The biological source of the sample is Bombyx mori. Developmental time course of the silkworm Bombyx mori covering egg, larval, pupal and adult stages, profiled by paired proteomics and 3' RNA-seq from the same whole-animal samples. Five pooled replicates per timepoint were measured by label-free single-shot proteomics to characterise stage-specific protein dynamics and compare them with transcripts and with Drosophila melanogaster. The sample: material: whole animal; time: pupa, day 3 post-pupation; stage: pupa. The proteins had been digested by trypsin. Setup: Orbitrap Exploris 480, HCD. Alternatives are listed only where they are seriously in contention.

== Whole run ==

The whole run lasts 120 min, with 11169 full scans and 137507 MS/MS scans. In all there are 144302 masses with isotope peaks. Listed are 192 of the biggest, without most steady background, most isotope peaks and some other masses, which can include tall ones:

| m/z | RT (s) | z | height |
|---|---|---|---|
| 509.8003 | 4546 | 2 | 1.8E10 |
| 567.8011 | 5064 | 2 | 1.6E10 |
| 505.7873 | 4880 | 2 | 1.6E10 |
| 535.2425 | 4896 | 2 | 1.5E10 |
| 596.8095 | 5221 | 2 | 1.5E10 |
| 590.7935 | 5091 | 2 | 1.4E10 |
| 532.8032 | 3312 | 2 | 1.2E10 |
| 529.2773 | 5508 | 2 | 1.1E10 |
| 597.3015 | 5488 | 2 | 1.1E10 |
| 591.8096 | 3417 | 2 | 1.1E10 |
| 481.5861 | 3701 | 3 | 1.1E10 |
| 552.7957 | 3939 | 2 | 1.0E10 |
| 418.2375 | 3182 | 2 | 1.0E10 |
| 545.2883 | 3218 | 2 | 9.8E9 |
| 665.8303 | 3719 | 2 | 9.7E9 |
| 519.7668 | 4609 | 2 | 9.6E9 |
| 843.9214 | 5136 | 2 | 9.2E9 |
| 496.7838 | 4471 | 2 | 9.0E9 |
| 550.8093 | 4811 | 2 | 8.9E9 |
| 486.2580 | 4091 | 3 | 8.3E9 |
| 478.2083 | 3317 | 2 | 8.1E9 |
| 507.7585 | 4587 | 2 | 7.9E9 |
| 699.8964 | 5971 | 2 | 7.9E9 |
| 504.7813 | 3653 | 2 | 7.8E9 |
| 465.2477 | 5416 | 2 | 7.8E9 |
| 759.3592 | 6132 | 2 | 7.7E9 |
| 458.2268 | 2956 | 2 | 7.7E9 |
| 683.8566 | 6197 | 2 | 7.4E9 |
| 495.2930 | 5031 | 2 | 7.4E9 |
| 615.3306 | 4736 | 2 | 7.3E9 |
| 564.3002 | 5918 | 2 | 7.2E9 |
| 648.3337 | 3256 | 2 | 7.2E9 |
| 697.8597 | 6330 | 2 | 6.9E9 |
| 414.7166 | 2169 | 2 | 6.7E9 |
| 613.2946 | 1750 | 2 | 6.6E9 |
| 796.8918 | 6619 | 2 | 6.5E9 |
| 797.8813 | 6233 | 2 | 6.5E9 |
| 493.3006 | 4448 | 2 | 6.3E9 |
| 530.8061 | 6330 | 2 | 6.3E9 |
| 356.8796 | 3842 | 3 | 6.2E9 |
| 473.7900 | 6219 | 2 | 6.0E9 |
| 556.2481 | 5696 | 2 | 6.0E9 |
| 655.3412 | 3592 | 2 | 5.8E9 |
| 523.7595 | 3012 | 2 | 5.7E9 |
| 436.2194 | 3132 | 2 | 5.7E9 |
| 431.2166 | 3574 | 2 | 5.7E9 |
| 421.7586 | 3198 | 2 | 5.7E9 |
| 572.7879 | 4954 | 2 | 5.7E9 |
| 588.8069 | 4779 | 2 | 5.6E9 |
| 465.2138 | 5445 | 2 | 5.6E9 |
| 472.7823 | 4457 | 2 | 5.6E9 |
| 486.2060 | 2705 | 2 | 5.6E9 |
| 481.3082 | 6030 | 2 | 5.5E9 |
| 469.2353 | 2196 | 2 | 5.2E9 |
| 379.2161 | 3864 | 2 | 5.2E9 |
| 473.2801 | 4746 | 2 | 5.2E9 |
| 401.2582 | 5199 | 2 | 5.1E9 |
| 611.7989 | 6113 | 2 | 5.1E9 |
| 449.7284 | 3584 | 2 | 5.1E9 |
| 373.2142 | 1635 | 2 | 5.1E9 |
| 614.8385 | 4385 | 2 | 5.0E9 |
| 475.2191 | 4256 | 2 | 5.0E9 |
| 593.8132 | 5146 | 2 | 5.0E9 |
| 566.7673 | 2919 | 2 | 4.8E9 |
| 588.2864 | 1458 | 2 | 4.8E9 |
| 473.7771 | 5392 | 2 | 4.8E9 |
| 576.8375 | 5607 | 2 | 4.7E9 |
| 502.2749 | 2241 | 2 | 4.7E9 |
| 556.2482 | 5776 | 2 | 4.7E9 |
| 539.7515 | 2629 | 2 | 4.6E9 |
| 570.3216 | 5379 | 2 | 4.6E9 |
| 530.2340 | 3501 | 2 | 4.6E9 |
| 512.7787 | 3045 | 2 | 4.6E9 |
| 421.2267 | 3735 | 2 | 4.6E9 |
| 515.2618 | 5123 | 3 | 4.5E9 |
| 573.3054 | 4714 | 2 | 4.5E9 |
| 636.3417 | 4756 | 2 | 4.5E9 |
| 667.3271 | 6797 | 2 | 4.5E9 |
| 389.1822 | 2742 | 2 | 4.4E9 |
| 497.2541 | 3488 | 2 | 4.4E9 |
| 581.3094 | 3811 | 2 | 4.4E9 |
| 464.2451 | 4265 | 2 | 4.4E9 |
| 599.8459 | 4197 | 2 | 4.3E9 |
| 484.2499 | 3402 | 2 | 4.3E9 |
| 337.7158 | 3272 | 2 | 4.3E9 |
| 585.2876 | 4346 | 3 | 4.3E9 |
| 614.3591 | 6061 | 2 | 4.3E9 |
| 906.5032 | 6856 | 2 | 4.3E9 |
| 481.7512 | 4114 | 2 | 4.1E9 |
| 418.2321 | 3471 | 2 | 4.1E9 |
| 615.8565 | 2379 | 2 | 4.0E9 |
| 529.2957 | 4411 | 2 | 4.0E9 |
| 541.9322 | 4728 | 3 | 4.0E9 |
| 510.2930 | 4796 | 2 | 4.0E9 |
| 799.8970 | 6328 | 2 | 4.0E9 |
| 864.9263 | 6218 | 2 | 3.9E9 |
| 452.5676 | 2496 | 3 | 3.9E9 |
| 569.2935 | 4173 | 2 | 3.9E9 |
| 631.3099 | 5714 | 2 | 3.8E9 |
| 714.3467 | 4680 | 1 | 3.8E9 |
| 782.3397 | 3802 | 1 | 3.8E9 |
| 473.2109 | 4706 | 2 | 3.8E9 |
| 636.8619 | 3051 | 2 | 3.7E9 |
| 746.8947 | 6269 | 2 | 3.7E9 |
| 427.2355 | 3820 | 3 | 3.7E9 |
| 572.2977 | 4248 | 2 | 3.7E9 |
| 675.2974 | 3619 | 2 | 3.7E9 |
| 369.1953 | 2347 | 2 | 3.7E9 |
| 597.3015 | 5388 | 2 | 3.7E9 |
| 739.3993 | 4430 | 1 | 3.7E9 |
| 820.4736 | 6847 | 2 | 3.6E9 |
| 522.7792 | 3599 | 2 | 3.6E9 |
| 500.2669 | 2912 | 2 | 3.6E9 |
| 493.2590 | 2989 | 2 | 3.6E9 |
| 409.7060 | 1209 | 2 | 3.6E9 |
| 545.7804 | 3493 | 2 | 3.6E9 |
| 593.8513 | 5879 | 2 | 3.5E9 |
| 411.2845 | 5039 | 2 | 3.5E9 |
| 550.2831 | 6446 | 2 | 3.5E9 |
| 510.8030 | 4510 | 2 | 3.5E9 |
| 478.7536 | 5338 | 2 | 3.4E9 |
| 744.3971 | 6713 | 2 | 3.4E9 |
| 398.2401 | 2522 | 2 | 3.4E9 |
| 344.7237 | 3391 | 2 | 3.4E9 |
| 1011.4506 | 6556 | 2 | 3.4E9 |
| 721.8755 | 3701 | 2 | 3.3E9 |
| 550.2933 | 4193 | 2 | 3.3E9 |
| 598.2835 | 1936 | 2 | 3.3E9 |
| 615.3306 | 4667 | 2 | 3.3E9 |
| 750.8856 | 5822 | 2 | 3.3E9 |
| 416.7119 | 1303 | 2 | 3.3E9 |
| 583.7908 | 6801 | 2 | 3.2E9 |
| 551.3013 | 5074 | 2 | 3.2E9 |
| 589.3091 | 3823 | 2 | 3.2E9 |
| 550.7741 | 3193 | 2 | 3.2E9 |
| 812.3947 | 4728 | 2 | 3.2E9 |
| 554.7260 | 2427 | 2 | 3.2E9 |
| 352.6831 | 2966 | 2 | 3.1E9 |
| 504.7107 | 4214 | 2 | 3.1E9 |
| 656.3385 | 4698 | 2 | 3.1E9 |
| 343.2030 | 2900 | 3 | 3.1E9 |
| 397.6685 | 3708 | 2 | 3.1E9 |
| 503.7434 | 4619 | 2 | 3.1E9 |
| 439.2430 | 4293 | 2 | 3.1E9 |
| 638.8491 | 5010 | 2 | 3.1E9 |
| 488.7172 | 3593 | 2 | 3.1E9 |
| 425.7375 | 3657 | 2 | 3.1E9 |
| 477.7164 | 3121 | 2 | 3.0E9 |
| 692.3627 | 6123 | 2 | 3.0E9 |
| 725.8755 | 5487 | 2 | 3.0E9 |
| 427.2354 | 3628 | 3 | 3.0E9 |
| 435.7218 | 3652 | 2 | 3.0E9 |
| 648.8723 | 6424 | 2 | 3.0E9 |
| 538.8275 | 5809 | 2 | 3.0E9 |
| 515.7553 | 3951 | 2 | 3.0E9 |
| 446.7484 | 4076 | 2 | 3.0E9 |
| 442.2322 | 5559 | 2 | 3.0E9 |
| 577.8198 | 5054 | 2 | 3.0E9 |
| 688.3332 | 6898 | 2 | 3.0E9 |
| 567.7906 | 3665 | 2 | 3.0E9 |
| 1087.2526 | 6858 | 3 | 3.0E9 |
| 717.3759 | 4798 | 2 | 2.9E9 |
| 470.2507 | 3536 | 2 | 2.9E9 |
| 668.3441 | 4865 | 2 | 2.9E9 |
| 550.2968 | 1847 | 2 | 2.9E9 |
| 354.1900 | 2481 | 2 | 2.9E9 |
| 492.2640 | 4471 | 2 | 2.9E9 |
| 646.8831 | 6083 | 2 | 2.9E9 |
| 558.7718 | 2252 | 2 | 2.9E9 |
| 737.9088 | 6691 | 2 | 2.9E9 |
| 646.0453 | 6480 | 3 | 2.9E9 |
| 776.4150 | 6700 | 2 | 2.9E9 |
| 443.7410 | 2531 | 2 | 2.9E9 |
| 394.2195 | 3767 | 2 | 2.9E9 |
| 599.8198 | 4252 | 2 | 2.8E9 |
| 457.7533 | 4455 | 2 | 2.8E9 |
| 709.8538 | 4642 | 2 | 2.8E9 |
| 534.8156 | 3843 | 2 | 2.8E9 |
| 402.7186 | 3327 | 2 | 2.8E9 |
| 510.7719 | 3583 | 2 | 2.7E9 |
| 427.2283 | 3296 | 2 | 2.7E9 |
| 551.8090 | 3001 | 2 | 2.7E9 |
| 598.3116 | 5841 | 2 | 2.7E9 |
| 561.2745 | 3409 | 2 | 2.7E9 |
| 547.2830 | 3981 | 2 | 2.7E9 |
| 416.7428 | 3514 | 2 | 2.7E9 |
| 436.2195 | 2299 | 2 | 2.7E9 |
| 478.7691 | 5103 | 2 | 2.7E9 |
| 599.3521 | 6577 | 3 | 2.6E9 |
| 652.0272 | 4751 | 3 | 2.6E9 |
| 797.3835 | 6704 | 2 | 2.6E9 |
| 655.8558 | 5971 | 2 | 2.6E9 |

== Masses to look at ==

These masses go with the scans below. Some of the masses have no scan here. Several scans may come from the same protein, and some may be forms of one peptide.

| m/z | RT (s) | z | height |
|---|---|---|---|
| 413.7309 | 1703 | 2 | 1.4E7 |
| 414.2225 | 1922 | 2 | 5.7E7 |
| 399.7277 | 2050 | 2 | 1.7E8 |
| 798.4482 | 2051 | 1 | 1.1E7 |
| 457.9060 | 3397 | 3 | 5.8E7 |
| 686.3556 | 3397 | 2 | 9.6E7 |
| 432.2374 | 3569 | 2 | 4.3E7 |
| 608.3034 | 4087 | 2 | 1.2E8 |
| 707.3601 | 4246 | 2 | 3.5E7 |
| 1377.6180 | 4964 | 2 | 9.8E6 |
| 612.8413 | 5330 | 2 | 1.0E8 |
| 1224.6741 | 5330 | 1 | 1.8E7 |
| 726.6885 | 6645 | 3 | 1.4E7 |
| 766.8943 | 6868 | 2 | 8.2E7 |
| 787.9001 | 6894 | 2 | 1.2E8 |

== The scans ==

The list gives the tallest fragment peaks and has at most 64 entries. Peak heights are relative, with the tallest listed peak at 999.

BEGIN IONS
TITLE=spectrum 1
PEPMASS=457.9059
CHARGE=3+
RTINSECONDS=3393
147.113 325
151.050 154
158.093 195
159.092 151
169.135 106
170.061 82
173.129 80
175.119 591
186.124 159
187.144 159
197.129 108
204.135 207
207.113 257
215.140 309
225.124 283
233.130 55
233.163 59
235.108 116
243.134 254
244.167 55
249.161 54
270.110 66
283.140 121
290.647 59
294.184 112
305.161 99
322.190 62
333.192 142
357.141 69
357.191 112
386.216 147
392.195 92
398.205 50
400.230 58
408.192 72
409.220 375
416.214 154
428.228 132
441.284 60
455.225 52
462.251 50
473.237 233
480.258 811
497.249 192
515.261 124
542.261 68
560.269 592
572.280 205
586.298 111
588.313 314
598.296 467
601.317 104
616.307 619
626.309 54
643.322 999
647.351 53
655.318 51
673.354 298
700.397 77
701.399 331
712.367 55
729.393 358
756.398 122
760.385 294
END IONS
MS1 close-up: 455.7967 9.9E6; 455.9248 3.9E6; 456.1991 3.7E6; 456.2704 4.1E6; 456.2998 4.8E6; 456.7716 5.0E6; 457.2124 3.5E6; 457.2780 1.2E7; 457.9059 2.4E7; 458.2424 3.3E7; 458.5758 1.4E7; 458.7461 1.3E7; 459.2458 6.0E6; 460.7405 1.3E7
Call: RAEASTLYASFR - 99%
From: Carboxylic ester hydrolase (JHE, Q8WSJ5)
Fragment matches:
y1: 175.119
y2: 322.190
y3: 409.220
y4: 480.258
y5: 643.322
y6: 756.398
b3: 357.191
b4: 428.228
b5: 515.261
b6: 616.307
b7: 729.393
y1-NH3: 158.093
y2-NH3: 305.161
y3-NH3: 392.195
y4-H2O: 462.251
b5-H2O: 497.249
b6-H2O: 598.296
b7-NH3: 712.367
b9-H2O++: 473.237
a4: 400.230
a6: 588.313
a7: 701.399
internal TL-CO: 187.144
internal TL-H2O: 197.129
internal YA-CO: 207.113
internal TL: 215.140
internal YA: 235.108

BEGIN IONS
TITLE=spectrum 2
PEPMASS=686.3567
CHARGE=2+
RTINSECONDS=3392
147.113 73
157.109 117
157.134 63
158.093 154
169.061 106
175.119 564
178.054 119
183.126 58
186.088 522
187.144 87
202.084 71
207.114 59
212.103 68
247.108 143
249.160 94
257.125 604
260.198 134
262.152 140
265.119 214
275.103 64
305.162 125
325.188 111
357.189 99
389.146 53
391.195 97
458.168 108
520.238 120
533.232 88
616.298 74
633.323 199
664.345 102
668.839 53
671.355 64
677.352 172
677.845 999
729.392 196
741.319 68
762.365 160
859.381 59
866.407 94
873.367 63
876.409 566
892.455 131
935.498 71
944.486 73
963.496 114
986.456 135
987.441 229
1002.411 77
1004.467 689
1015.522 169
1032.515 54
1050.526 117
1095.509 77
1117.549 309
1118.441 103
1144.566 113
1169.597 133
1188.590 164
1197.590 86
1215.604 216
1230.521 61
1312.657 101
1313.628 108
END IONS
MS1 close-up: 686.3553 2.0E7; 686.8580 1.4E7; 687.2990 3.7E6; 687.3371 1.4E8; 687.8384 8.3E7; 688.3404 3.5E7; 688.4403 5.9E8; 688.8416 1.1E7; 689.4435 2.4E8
The same neutral mass as scan 1, at another charge and at about the same time. Shared peaks include that scan's b3, b7 and y1.
Call: RAEASTLYASFR - 99%
From: Carboxylic ester hydrolase (JHE, Q8WSJ5)
Fragment matches:
y1: 175.119
y8: 944.486
y9: 1015.522
y10: 1144.566
y11: 1215.604
b3: 357.189
b7: 729.392
b8: 892.455
b9: 963.496
b10: 1050.526
b11: 1197.590
y1-H2O: 157.109
y1-NH3: 158.093
y2-NH3: 305.162
b10-H2O: 1032.515
a9: 935.498
a11: 1169.597
prec-H2O++: 677.352
prec-NH3++: 677.845
Likely interfering peptide: ANALQNELEESR (2+), giving b2 186.088, b3 257.125, y2 262.152, y3 391.195, y4 520.238, y5 633.323, y6 762.365, y7 876.409, y8 1004.467, y9 1117.549, y10 1188.590

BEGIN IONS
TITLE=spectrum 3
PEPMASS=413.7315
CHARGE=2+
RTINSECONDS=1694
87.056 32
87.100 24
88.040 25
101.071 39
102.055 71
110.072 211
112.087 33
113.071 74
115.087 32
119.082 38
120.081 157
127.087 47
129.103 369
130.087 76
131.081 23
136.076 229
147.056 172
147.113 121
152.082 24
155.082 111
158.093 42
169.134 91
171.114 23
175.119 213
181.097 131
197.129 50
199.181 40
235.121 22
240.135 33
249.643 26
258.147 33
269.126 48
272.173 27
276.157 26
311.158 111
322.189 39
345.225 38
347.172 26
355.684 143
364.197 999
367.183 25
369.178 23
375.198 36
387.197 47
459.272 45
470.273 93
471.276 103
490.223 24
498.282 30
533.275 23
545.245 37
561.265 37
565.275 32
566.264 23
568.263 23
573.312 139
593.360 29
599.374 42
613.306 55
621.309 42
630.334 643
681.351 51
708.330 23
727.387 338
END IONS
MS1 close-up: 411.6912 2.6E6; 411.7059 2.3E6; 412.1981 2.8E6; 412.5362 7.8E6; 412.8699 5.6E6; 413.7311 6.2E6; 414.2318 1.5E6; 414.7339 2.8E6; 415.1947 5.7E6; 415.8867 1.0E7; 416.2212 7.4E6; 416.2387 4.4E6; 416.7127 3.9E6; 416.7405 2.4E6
Call: VPGNNGLR - 95%
From: Carboxylic ester hydrolase (JHE, Q8WSJ5)
Fragment matches:
y1: 175.119
y3: 345.225
y4: 459.272
y5: 573.312
y6: 630.334
y7: 727.387
y7++: 364.197
b2: 197.129
y1-NH3: 158.093
y6-NH3: 613.306
y7-NH3++: 355.684
a2: 169.134
internal PG-CO: 127.087
internal PG: 155.082
internal GL: 171.114
internal PGN: 269.126
Imm-N: 87.056
Imm-R-NH3: 112.087

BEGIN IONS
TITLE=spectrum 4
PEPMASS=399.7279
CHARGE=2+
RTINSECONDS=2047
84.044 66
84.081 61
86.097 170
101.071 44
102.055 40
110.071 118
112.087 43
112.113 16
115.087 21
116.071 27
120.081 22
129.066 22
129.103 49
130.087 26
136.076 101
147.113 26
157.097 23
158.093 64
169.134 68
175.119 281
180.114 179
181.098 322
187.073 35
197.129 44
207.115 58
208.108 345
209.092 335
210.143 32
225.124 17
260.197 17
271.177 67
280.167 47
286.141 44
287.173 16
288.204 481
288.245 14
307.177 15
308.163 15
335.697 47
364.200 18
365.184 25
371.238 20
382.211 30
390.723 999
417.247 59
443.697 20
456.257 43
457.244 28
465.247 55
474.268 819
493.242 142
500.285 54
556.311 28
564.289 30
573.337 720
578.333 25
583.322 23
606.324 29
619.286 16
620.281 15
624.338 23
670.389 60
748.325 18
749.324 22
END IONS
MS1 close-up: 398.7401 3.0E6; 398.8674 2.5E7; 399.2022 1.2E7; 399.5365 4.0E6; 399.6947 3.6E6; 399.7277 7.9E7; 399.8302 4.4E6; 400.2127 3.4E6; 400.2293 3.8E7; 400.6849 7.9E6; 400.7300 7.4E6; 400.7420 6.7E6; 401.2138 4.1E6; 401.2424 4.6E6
Call: QPVGELR - 99%
From: Carboxylic ester hydrolase (JHE, Q8WSJ5)
Fragment matches:
y1: 175.119
y2: 288.204
y3: 417.247
y4: 474.268
y5: 573.337
y5++: 287.173
y6: 670.389
y6++: 335.697
b4: 382.211
b6: 624.338
y1-NH3: 158.093
y2-NH3: 271.177
y4-H2O: 456.257
y4-NH3: 457.244
y5-NH3: 556.311
b2-H2O: 208.108
b2-NH3: 209.092
b3-H2O: 307.177
b3-NH3: 308.163
b4-H2O: 364.200
b4-NH3: 365.184
b5-H2O: 493.242
b6-H2O: 606.324
a1: 101.071
prec-H2O++: 390.723
internal VG-CO: 129.103
internal VG: 157.097
internal PV-CO: 169.134
internal GE: 187.073
internal PV: 197.129
internal VGE: 286.141
Imm-E-H2O: 84.044
Imm-L/I: 86.097
Imm-E: 102.055
Imm-R-NH3: 112.087

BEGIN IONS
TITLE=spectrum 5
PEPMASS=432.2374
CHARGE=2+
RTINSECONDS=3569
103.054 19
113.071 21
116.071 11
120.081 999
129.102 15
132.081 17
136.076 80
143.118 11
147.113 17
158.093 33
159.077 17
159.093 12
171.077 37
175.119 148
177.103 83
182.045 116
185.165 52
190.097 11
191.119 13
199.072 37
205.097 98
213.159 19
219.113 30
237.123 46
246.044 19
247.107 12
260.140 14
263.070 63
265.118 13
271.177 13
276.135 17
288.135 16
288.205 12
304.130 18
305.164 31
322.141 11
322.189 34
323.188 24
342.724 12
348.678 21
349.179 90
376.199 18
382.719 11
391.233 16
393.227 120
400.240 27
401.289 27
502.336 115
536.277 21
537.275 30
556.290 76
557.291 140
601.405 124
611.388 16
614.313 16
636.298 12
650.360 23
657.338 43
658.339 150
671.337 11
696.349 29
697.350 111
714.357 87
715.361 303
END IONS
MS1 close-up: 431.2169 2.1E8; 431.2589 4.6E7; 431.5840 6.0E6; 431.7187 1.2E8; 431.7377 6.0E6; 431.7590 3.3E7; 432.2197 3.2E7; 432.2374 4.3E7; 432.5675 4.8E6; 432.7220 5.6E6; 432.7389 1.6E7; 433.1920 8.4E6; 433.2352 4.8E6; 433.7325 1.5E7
Call: DM(ox)VTLLR - 90%
From: Carboxylic ester hydrolase (JHE, Q8WSJ5)
Fragment matches:
y1: 175.119
y2: 288.205
y3: 401.289
y4: 502.336
y5: 601.405
b2: 263.070
y1-NH3: 158.093
y2-NH3: 271.177
b2-CH4SO: 199.072
prec-CH4SO++: 400.240
Likely interfering peptide: FGTYAFR (2+), giving b2 205.097, y2 322.189, y3 393.227, y4 556.290, y5 657.338, y6 714.357

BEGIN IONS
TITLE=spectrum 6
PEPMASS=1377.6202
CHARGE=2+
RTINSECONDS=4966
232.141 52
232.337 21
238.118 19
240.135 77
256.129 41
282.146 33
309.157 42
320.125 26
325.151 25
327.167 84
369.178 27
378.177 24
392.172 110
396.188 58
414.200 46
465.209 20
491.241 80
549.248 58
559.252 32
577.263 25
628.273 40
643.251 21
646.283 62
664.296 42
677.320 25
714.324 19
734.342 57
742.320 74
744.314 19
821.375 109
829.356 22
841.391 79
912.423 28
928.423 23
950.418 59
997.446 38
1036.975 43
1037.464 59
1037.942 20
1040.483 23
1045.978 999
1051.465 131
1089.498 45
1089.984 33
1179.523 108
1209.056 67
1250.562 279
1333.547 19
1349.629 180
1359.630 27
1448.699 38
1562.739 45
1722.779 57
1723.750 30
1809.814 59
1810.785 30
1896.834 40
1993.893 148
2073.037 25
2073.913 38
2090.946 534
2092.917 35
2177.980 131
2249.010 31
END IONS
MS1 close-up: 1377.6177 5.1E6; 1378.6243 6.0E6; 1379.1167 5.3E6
Call: YSSPAASPPSSC(cam)NVVAQTESGWVC(cam)GR - 99%
From: Carboxylic ester hydrolase (JHE, Q8WSJ5)
Fragment matches:
y2: 232.141
y3: 392.172
y4: 491.241
y5: 677.320
y6: 734.342
y7: 821.375
y8: 950.418
y9: 1051.465
y10: 1179.523
y11: 1250.562
y12: 1349.629
y13: 1448.699
y14: 1562.739
y15: 1722.779
y16: 1809.814
y17: 1896.834
y18: 1993.893
y18++: 997.446
y19: 2090.946
y19++: 1045.978
y20: 2177.980
y20++: 1089.498
y21: 2249.010
y23++: 1209.056
b6: 577.263
b7: 664.296
y19-NH3: 2073.913
y19-H2O++: 1036.975
y19-NH3++: 1037.464
b3-H2O: 320.125
b6-H2O: 559.252
b7-H2O: 646.283
internal SPA-H2O: 238.118
internal PAA: 240.135
internal SPA: 256.129
internal SPP: 282.146
internal SPAA: 327.167
internal SPPS: 369.178
internal PPSSC(cam)N: 643.251

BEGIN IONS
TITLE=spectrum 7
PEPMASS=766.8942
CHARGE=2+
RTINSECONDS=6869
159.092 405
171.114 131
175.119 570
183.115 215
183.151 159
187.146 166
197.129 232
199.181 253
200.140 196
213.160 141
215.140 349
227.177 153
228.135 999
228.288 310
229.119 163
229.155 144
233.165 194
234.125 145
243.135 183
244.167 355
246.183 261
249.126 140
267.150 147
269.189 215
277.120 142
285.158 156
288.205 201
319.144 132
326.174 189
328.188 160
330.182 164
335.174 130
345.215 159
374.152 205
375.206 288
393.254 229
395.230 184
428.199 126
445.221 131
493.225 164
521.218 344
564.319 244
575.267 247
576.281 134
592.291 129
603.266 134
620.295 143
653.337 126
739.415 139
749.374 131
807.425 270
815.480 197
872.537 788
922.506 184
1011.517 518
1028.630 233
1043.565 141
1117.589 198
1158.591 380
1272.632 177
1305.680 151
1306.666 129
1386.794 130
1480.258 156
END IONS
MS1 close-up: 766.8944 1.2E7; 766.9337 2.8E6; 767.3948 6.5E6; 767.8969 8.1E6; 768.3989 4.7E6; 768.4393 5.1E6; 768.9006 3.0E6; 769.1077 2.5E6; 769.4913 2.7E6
Call: LNFFGFFSLDTPK - 85%
From: Carboxylic ester hydrolase (JHE, Q8WSJ5)
Fragment matches:
y2: 244.167
y3: 345.215
y7: 807.425
y9: 1011.517
y10: 1158.591
y11++: 653.337
b2: 228.135
b3: 375.206
y3-NH3: 328.188
a2: 200.140

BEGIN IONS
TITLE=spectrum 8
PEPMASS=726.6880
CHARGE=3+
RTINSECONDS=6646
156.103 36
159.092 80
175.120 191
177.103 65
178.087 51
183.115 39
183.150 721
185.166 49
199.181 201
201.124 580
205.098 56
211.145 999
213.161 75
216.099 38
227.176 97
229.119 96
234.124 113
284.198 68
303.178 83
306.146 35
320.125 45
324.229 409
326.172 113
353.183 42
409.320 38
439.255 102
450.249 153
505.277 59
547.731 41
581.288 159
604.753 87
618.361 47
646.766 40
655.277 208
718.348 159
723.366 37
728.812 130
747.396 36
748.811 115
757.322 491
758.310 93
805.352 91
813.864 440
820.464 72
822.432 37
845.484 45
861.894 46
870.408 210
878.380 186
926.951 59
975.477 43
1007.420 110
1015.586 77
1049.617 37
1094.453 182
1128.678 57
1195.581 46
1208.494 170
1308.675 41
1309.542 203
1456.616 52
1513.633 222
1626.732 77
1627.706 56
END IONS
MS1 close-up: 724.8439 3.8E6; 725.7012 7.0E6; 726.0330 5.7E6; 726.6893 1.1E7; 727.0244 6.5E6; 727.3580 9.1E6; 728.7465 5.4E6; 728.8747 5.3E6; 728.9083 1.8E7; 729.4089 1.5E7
Call: DIPLIIGFTNSEC(cam)HMFQR - 99%
From: a variant or close relative of Carboxylic ester hydrolase (JHE, Q8WSJ5)
Fragment matches:
y1: 175.120
y2: 303.178
y3: 450.249
y4: 581.288
y5: 718.348
y6: 878.380
y7: 1007.420
y8: 1094.453
y8++: 547.731
y9: 1208.494
y9++: 604.753
y10: 1309.542
y10++: 655.277
y11: 1456.616
y11++: 728.812
y12: 1513.633
y12++: 757.322
y13: 1626.732
y13++: 813.864
y14++: 870.408
y15++: 926.951
y16++: 975.477
b2: 229.119
b3: 326.172
b4: 439.255
y10-NH3++: 646.766
y12-NH3++: 748.811
y13-NH3++: 805.352
y14-NH3++: 861.894
a2: 201.124
internal GF-CO: 177.103
internal IP-CO: 183.150
internal LI-CO: 199.181
internal GF: 205.098
internal IP: 211.145
internal TN: 216.099
internal LI: 227.176
internal IIG: 284.198
internal GFT: 306.146
internal IPL: 324.229

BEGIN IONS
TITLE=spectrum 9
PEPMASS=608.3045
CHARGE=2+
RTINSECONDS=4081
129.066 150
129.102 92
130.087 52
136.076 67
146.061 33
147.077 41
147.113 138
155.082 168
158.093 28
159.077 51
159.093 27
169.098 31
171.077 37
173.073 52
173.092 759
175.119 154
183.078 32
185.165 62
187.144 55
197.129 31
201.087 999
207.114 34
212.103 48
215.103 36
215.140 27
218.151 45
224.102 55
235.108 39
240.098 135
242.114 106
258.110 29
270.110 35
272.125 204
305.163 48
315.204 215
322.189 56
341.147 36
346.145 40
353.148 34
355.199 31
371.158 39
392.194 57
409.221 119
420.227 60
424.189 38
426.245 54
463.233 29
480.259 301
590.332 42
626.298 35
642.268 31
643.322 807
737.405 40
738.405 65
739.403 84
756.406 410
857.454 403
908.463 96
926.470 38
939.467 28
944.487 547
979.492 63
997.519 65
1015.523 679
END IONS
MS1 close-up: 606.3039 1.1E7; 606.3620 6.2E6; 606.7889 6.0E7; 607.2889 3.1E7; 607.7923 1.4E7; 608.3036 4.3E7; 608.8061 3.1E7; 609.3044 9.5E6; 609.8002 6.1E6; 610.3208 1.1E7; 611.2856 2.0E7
Against scan 1, this peptide measures about 156.10 Da lighter. The peaks in common include that scan's y1, y2, y3, y4, y5 and y6. Moved by the same mass: that scan's b3 to 201.087 (b2 here), b4 to 272.125 (b3 here).
Call: AEASTLYASFR - 99%
From: Carboxylic ester hydrolase (JHE, Q8WSJ5)
Fragment matches:
y1: 175.119
y2: 322.189
y3: 409.221
y4: 480.259
y5: 643.322
y6: 756.406
y7: 857.454
y8: 944.487
y9: 1015.523
b2: 201.087
b3: 272.125
y1-NH3: 158.093
y2-NH3: 305.163
y3-NH3: 392.194
y4-NH3: 463.233
y5-NH3: 626.298
y7-H2O++: 420.227
y8-H2O: 926.470
y9-H2O: 997.519
b2-H2O: 183.078
b4-H2O: 341.147
a2: 173.092
internal AS: 159.077
internal TL-CO: 187.144
internal TL-H2O: 197.129
internal YA-CO: 207.114
internal TL: 215.140
internal YA: 235.108
Imm-Y: 136.076

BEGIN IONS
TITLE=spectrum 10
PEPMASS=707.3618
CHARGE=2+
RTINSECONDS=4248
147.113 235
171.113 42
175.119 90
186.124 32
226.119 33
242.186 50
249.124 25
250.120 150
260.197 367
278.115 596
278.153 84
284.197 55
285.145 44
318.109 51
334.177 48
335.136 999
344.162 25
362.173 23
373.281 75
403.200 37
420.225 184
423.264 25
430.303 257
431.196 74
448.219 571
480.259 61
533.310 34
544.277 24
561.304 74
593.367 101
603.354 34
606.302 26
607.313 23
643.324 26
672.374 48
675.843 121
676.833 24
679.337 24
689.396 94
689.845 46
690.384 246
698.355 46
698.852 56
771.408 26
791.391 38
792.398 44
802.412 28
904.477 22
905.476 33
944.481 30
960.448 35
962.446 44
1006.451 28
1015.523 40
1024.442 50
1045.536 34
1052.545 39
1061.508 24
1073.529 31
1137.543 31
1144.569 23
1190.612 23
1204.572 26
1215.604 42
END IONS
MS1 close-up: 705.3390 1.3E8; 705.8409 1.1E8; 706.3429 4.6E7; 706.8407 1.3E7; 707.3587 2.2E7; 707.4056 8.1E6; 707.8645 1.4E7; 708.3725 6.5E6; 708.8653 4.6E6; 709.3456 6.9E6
Call: (ac)-RAEASTLYASFR - 40%
From: Carboxylic ester hydrolase (JHE, Q8WSJ5), if the peptide is right
Fragment matches:
y1: 175.119
y4: 480.259
y5: 643.324
y8: 944.481
y9: 1015.523
y10: 1144.569
y11: 1215.604
b7: 771.408
y7-H2O++: 420.225
prec-H2O++: 698.355
prec-NH3++: 698.852

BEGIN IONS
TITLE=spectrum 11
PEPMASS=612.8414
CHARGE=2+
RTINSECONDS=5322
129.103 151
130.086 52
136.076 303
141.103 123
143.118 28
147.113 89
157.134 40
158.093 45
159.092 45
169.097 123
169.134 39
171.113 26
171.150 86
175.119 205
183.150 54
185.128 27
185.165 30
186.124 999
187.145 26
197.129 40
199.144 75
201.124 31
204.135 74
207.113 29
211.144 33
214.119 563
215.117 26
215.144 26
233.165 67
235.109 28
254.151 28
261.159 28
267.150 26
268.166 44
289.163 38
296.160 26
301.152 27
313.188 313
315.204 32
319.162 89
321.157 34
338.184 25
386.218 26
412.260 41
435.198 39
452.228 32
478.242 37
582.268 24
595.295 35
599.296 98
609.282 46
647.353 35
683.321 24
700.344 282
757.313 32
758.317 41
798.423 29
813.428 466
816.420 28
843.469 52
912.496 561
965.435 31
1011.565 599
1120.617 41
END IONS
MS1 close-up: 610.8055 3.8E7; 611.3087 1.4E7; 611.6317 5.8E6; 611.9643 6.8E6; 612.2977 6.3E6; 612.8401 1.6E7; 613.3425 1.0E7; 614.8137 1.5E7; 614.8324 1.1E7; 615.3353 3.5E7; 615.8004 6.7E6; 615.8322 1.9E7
Call: NVVVITFNYR - 99%
From: Carboxylic ester hydrolase (JHE, Q8WSJ5)
Fragment matches:
y1: 175.119
y2: 338.184
y3: 452.228
y4: 599.296
y5: 700.344
y6: 813.428
y7: 912.496
y8: 1011.565
b2: 214.119
b3: 313.188
b4: 412.260
y1-NH3: 158.093
y2-NH3: 321.157
y3-NH3: 435.198
y4-NH3: 582.268
y5-NH3: 683.321
b3-NH3: 296.160
a2: 186.124
internal VV-CO: 171.150
internal VV: 199.144
Imm-Y: 136.076

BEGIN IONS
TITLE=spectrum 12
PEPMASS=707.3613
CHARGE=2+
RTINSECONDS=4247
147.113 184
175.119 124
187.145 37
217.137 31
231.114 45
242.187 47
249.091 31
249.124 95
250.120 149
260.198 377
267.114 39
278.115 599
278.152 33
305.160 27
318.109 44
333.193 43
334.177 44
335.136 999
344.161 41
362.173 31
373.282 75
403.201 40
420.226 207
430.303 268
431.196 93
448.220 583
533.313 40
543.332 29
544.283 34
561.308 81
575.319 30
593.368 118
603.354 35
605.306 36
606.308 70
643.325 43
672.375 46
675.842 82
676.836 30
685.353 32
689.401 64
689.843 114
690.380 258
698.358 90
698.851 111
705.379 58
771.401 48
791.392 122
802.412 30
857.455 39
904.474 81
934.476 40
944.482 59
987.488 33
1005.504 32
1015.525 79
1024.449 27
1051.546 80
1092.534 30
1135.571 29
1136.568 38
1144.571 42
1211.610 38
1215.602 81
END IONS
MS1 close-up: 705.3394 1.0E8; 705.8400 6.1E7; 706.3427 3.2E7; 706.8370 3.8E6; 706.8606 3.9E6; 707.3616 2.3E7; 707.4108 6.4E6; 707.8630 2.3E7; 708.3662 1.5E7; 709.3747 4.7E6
Relative to scan 2, this peptide measures about 42.01 Da heavier. Shared peaks include that scan's y1, y8, y9, y10 and y11. Shifted by that mass: that scan's b7 to 771.401, b8 to 934.476, b9 to 1005.504, b10 to 1092.534.
Call: (ac)-RAEASTLYASFR - 80%
From: Carboxylic ester hydrolase (JHE, Q8WSJ5), if the peptide is right
Fragment matches:
y1: 175.119
y5: 643.325
y7: 857.455
y8: 944.482
y9: 1015.525
y10: 1144.571
y11: 1215.602
b7: 771.401
b8: 934.476
b9: 1005.504
b10: 1092.534
y2-NH3: 305.160
y7-H2O++: 420.226
b9-H2O: 987.488
prec-H2O++: 698.358
prec-NH3++: 698.851

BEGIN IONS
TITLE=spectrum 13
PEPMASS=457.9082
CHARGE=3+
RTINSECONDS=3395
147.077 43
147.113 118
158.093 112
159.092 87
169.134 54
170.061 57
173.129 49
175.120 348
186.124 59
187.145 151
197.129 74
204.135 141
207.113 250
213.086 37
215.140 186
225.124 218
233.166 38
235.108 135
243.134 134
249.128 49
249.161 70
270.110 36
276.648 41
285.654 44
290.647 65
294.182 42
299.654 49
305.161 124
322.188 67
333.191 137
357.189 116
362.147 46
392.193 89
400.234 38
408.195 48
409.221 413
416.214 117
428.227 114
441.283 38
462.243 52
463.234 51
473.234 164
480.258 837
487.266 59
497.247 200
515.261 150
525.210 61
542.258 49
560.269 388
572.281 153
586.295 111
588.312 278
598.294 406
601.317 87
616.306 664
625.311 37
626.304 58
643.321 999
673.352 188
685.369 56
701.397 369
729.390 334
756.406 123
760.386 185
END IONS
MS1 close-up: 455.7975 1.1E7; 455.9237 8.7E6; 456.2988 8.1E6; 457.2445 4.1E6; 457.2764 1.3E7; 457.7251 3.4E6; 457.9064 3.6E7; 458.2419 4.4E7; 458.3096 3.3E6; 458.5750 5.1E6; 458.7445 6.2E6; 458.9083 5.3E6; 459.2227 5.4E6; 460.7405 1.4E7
The same neutral mass as scan 2, at another charge and at about the same time. The peaks in common include scan 2's b3, b7 and y1.
Call: RAEASTLYASFR - 99%
From: Carboxylic ester hydrolase (JHE, Q8WSJ5)
Fragment matches:
y1: 175.120
y2: 322.188
y3: 409.221
y4: 480.258
y5: 643.321
y6: 756.406
b3: 357.189
b4: 428.227
b5: 515.261
b6: 616.306
b7: 729.390
y1-NH3: 158.093
y2-NH3: 305.161
y3-NH3: 392.193
y4-H2O: 462.243
y4-NH3: 463.234
y5-H2O: 625.311
b5-H2O: 497.247
b5-H2O++: 249.128
b6-H2O: 598.294
b6-H2O++: 299.654
a4: 400.234
a5: 487.266
a6: 588.312
a7: 701.397
internal TL-CO: 187.145
internal TL-H2O: 197.129
internal YA-CO: 207.113
internal TL: 215.140
internal YA: 235.108

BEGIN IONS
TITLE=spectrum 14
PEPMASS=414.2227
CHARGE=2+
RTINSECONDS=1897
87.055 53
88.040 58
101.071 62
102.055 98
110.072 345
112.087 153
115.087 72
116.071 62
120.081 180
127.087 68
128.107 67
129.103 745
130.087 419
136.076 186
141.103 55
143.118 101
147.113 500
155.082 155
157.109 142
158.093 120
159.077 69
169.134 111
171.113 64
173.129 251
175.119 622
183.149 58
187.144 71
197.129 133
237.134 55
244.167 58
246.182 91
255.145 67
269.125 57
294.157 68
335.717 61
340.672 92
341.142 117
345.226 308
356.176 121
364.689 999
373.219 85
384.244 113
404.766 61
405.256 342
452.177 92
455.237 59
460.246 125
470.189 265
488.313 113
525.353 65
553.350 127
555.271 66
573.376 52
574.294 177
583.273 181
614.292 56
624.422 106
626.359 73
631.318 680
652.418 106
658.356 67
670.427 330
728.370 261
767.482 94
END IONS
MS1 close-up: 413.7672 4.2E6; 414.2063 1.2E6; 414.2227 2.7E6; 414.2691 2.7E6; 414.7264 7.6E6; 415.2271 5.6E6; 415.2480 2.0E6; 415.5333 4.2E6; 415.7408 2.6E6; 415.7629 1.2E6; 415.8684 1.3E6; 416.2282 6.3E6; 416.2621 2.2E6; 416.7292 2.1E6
Compared with scan 3, the neutral mass is about 0.98 Da heavier. The peaks in common include scan 3's b2, y1 and y3. Moved by the same mass, divided by the ion's charge: that scan's y5 to 574.294, y6 to 631.318, y7 to 728.370, y7++ to 364.689.
Call: VPGNN(deam)GLR - 99%
From: Carboxylic ester hydrolase (JHE, Q8WSJ5)
Fragment matches:
y1: 175.119
y3: 345.226
y5: 574.294
y6: 631.318
y7: 728.370
y7++: 364.689
b2: 197.129
y1-H2O: 157.109
y1-NH3: 158.093
y6-NH3: 614.292
y7-NH3++: 356.176
a2: 169.134
internal PGN: 269.125
Imm-N: 87.055
Imm-R-NH3: 112.087

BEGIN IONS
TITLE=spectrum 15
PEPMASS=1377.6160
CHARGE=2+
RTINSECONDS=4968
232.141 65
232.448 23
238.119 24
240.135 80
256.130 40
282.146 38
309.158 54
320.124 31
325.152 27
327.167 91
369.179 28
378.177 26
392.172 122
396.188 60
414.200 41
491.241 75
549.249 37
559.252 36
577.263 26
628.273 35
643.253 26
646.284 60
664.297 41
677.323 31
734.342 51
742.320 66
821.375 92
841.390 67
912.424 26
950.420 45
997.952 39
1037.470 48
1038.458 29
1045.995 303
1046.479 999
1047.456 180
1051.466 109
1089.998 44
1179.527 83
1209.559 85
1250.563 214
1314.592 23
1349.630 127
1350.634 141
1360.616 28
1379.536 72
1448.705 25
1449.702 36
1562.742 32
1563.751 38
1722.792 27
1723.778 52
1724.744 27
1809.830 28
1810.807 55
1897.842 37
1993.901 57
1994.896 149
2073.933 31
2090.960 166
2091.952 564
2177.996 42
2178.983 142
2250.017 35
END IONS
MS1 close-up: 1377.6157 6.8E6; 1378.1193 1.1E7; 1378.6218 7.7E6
The same precursor as scan 6 and at about the same time. Shared peaks include that scan's y11, y12, y13, y14, y15, y18, y19 and y20.
Call: YSSPAASPPSSC(cam)NVVAQTESGWVC(cam)GR - 99%
From: Carboxylic ester hydrolase (JHE, Q8WSJ5)
Fragment matches:
y2: 232.141
y3: 392.172
y4: 491.241
y5: 677.323
y6: 734.342
y7: 821.375
y8: 950.420
y9: 1051.466
y10: 1179.527
y11: 1250.563
y12: 1349.630
y13: 1448.705
y14: 1562.742
y15: 1722.792
y18: 1993.901
y19: 2090.960
y20: 2177.996
b6: 577.263
b7: 664.297
y19-NH3: 2073.933
y19-NH3++: 1037.470
b3-H2O: 320.124
b6-H2O: 559.252
b7-H2O: 646.284
internal SPA-H2O: 238.119
internal PAA: 240.135
internal SPA: 256.130
internal SPP: 282.146
internal SPAA: 327.167
internal SPPS: 369.179
internal PPSSC(cam)N: 643.253
y12 isotope: 1350.634
y13 isotope: 1449.702
y14 isotope: 1563.751

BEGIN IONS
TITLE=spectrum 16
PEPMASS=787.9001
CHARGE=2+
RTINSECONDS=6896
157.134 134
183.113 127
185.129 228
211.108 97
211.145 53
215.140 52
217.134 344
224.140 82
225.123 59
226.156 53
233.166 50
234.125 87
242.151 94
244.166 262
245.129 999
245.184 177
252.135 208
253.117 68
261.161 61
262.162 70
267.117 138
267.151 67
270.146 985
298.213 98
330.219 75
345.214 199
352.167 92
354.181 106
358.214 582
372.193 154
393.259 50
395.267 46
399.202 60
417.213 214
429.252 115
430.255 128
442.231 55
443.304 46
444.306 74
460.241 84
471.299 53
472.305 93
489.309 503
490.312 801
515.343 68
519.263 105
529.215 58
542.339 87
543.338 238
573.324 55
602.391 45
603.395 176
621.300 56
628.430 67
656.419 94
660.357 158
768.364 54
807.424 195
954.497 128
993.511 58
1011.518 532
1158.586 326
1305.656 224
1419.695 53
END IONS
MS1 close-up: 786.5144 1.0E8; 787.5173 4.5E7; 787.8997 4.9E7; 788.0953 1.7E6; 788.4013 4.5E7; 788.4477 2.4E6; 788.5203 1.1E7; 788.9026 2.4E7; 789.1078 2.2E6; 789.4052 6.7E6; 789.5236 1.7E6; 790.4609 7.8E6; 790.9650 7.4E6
Relative to scan 7, the neutral mass is about 42.01 Da heavier. Shared peaks include scan 7's y2, y3, y7, y9 and y10. Shifted by that mass: scan 7's b2 to 270.146, b3 to 417.213.
Call: (ac)-LNFFGFFSLDTPK - 75%
From: Carboxylic ester hydrolase (JHE, Q8WSJ5), if the peptide is right
Fragment matches:
y2: 244.166
y3: 345.214
y4: 460.241
y5: 573.324
y6: 660.357
y7: 807.424
y8: 954.497
y9: 1011.518
y10: 1158.586
y11: 1305.656
y12: 1419.695
b2: 270.146
b3: 417.213
b5: 621.300
b6: 768.364
y2-H2O: 226.156
y4-H2O: 442.231
y9-H2O: 993.511
b2-H2O: 252.135
b2-NH3: 253.117
b3-H2O: 399.202
a2: 242.151
internal FFG: 352.167

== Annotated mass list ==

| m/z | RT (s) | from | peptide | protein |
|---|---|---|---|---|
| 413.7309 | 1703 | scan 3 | VPGNNGLR | JHE |
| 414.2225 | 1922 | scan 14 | VPGNN(deam)GLR | JHE |
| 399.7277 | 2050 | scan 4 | QPVGELR | JHE |
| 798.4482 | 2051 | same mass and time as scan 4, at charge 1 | QPVGELR | JHE |
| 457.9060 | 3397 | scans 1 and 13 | RAEASTLYASFR | JHE |
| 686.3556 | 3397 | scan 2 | RAEASTLYASFR | JHE |
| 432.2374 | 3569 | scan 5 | DM(ox)VTLLR | JHE |
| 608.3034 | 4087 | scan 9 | AEASTLYASFR | JHE |
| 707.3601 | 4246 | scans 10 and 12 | (ac)-RAEASTLYASFR (uncertain) | JHE, if the peptide is right |
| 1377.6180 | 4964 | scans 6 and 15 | YSSPAASPPSSC(cam)NVVAQTESGWVC(cam)GR | JHE |
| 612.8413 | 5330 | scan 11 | NVVVITFNYR | JHE |
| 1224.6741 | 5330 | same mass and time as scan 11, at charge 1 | NVVVITFNYR | JHE |
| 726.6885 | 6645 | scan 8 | DIPLIIGFTNSEC(cam)HMFQR | a variant or close relative of JHE |
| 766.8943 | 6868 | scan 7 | LNFFGFFSLDTPK | JHE |
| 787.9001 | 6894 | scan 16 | (ac)-LNFFGFFSLDTPK (uncertain) | JHE, if the peptide is right |

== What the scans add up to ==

- Scans 1, 2, 3, 4, 5, 6, 7, 8, 9, 11, 13, 14 and 15: 9 peptides of Carboxylic ester hydrolase (JHE, Q8WSJ5) or of its close relatives. Scans 10, 12 and 16 may belong here too.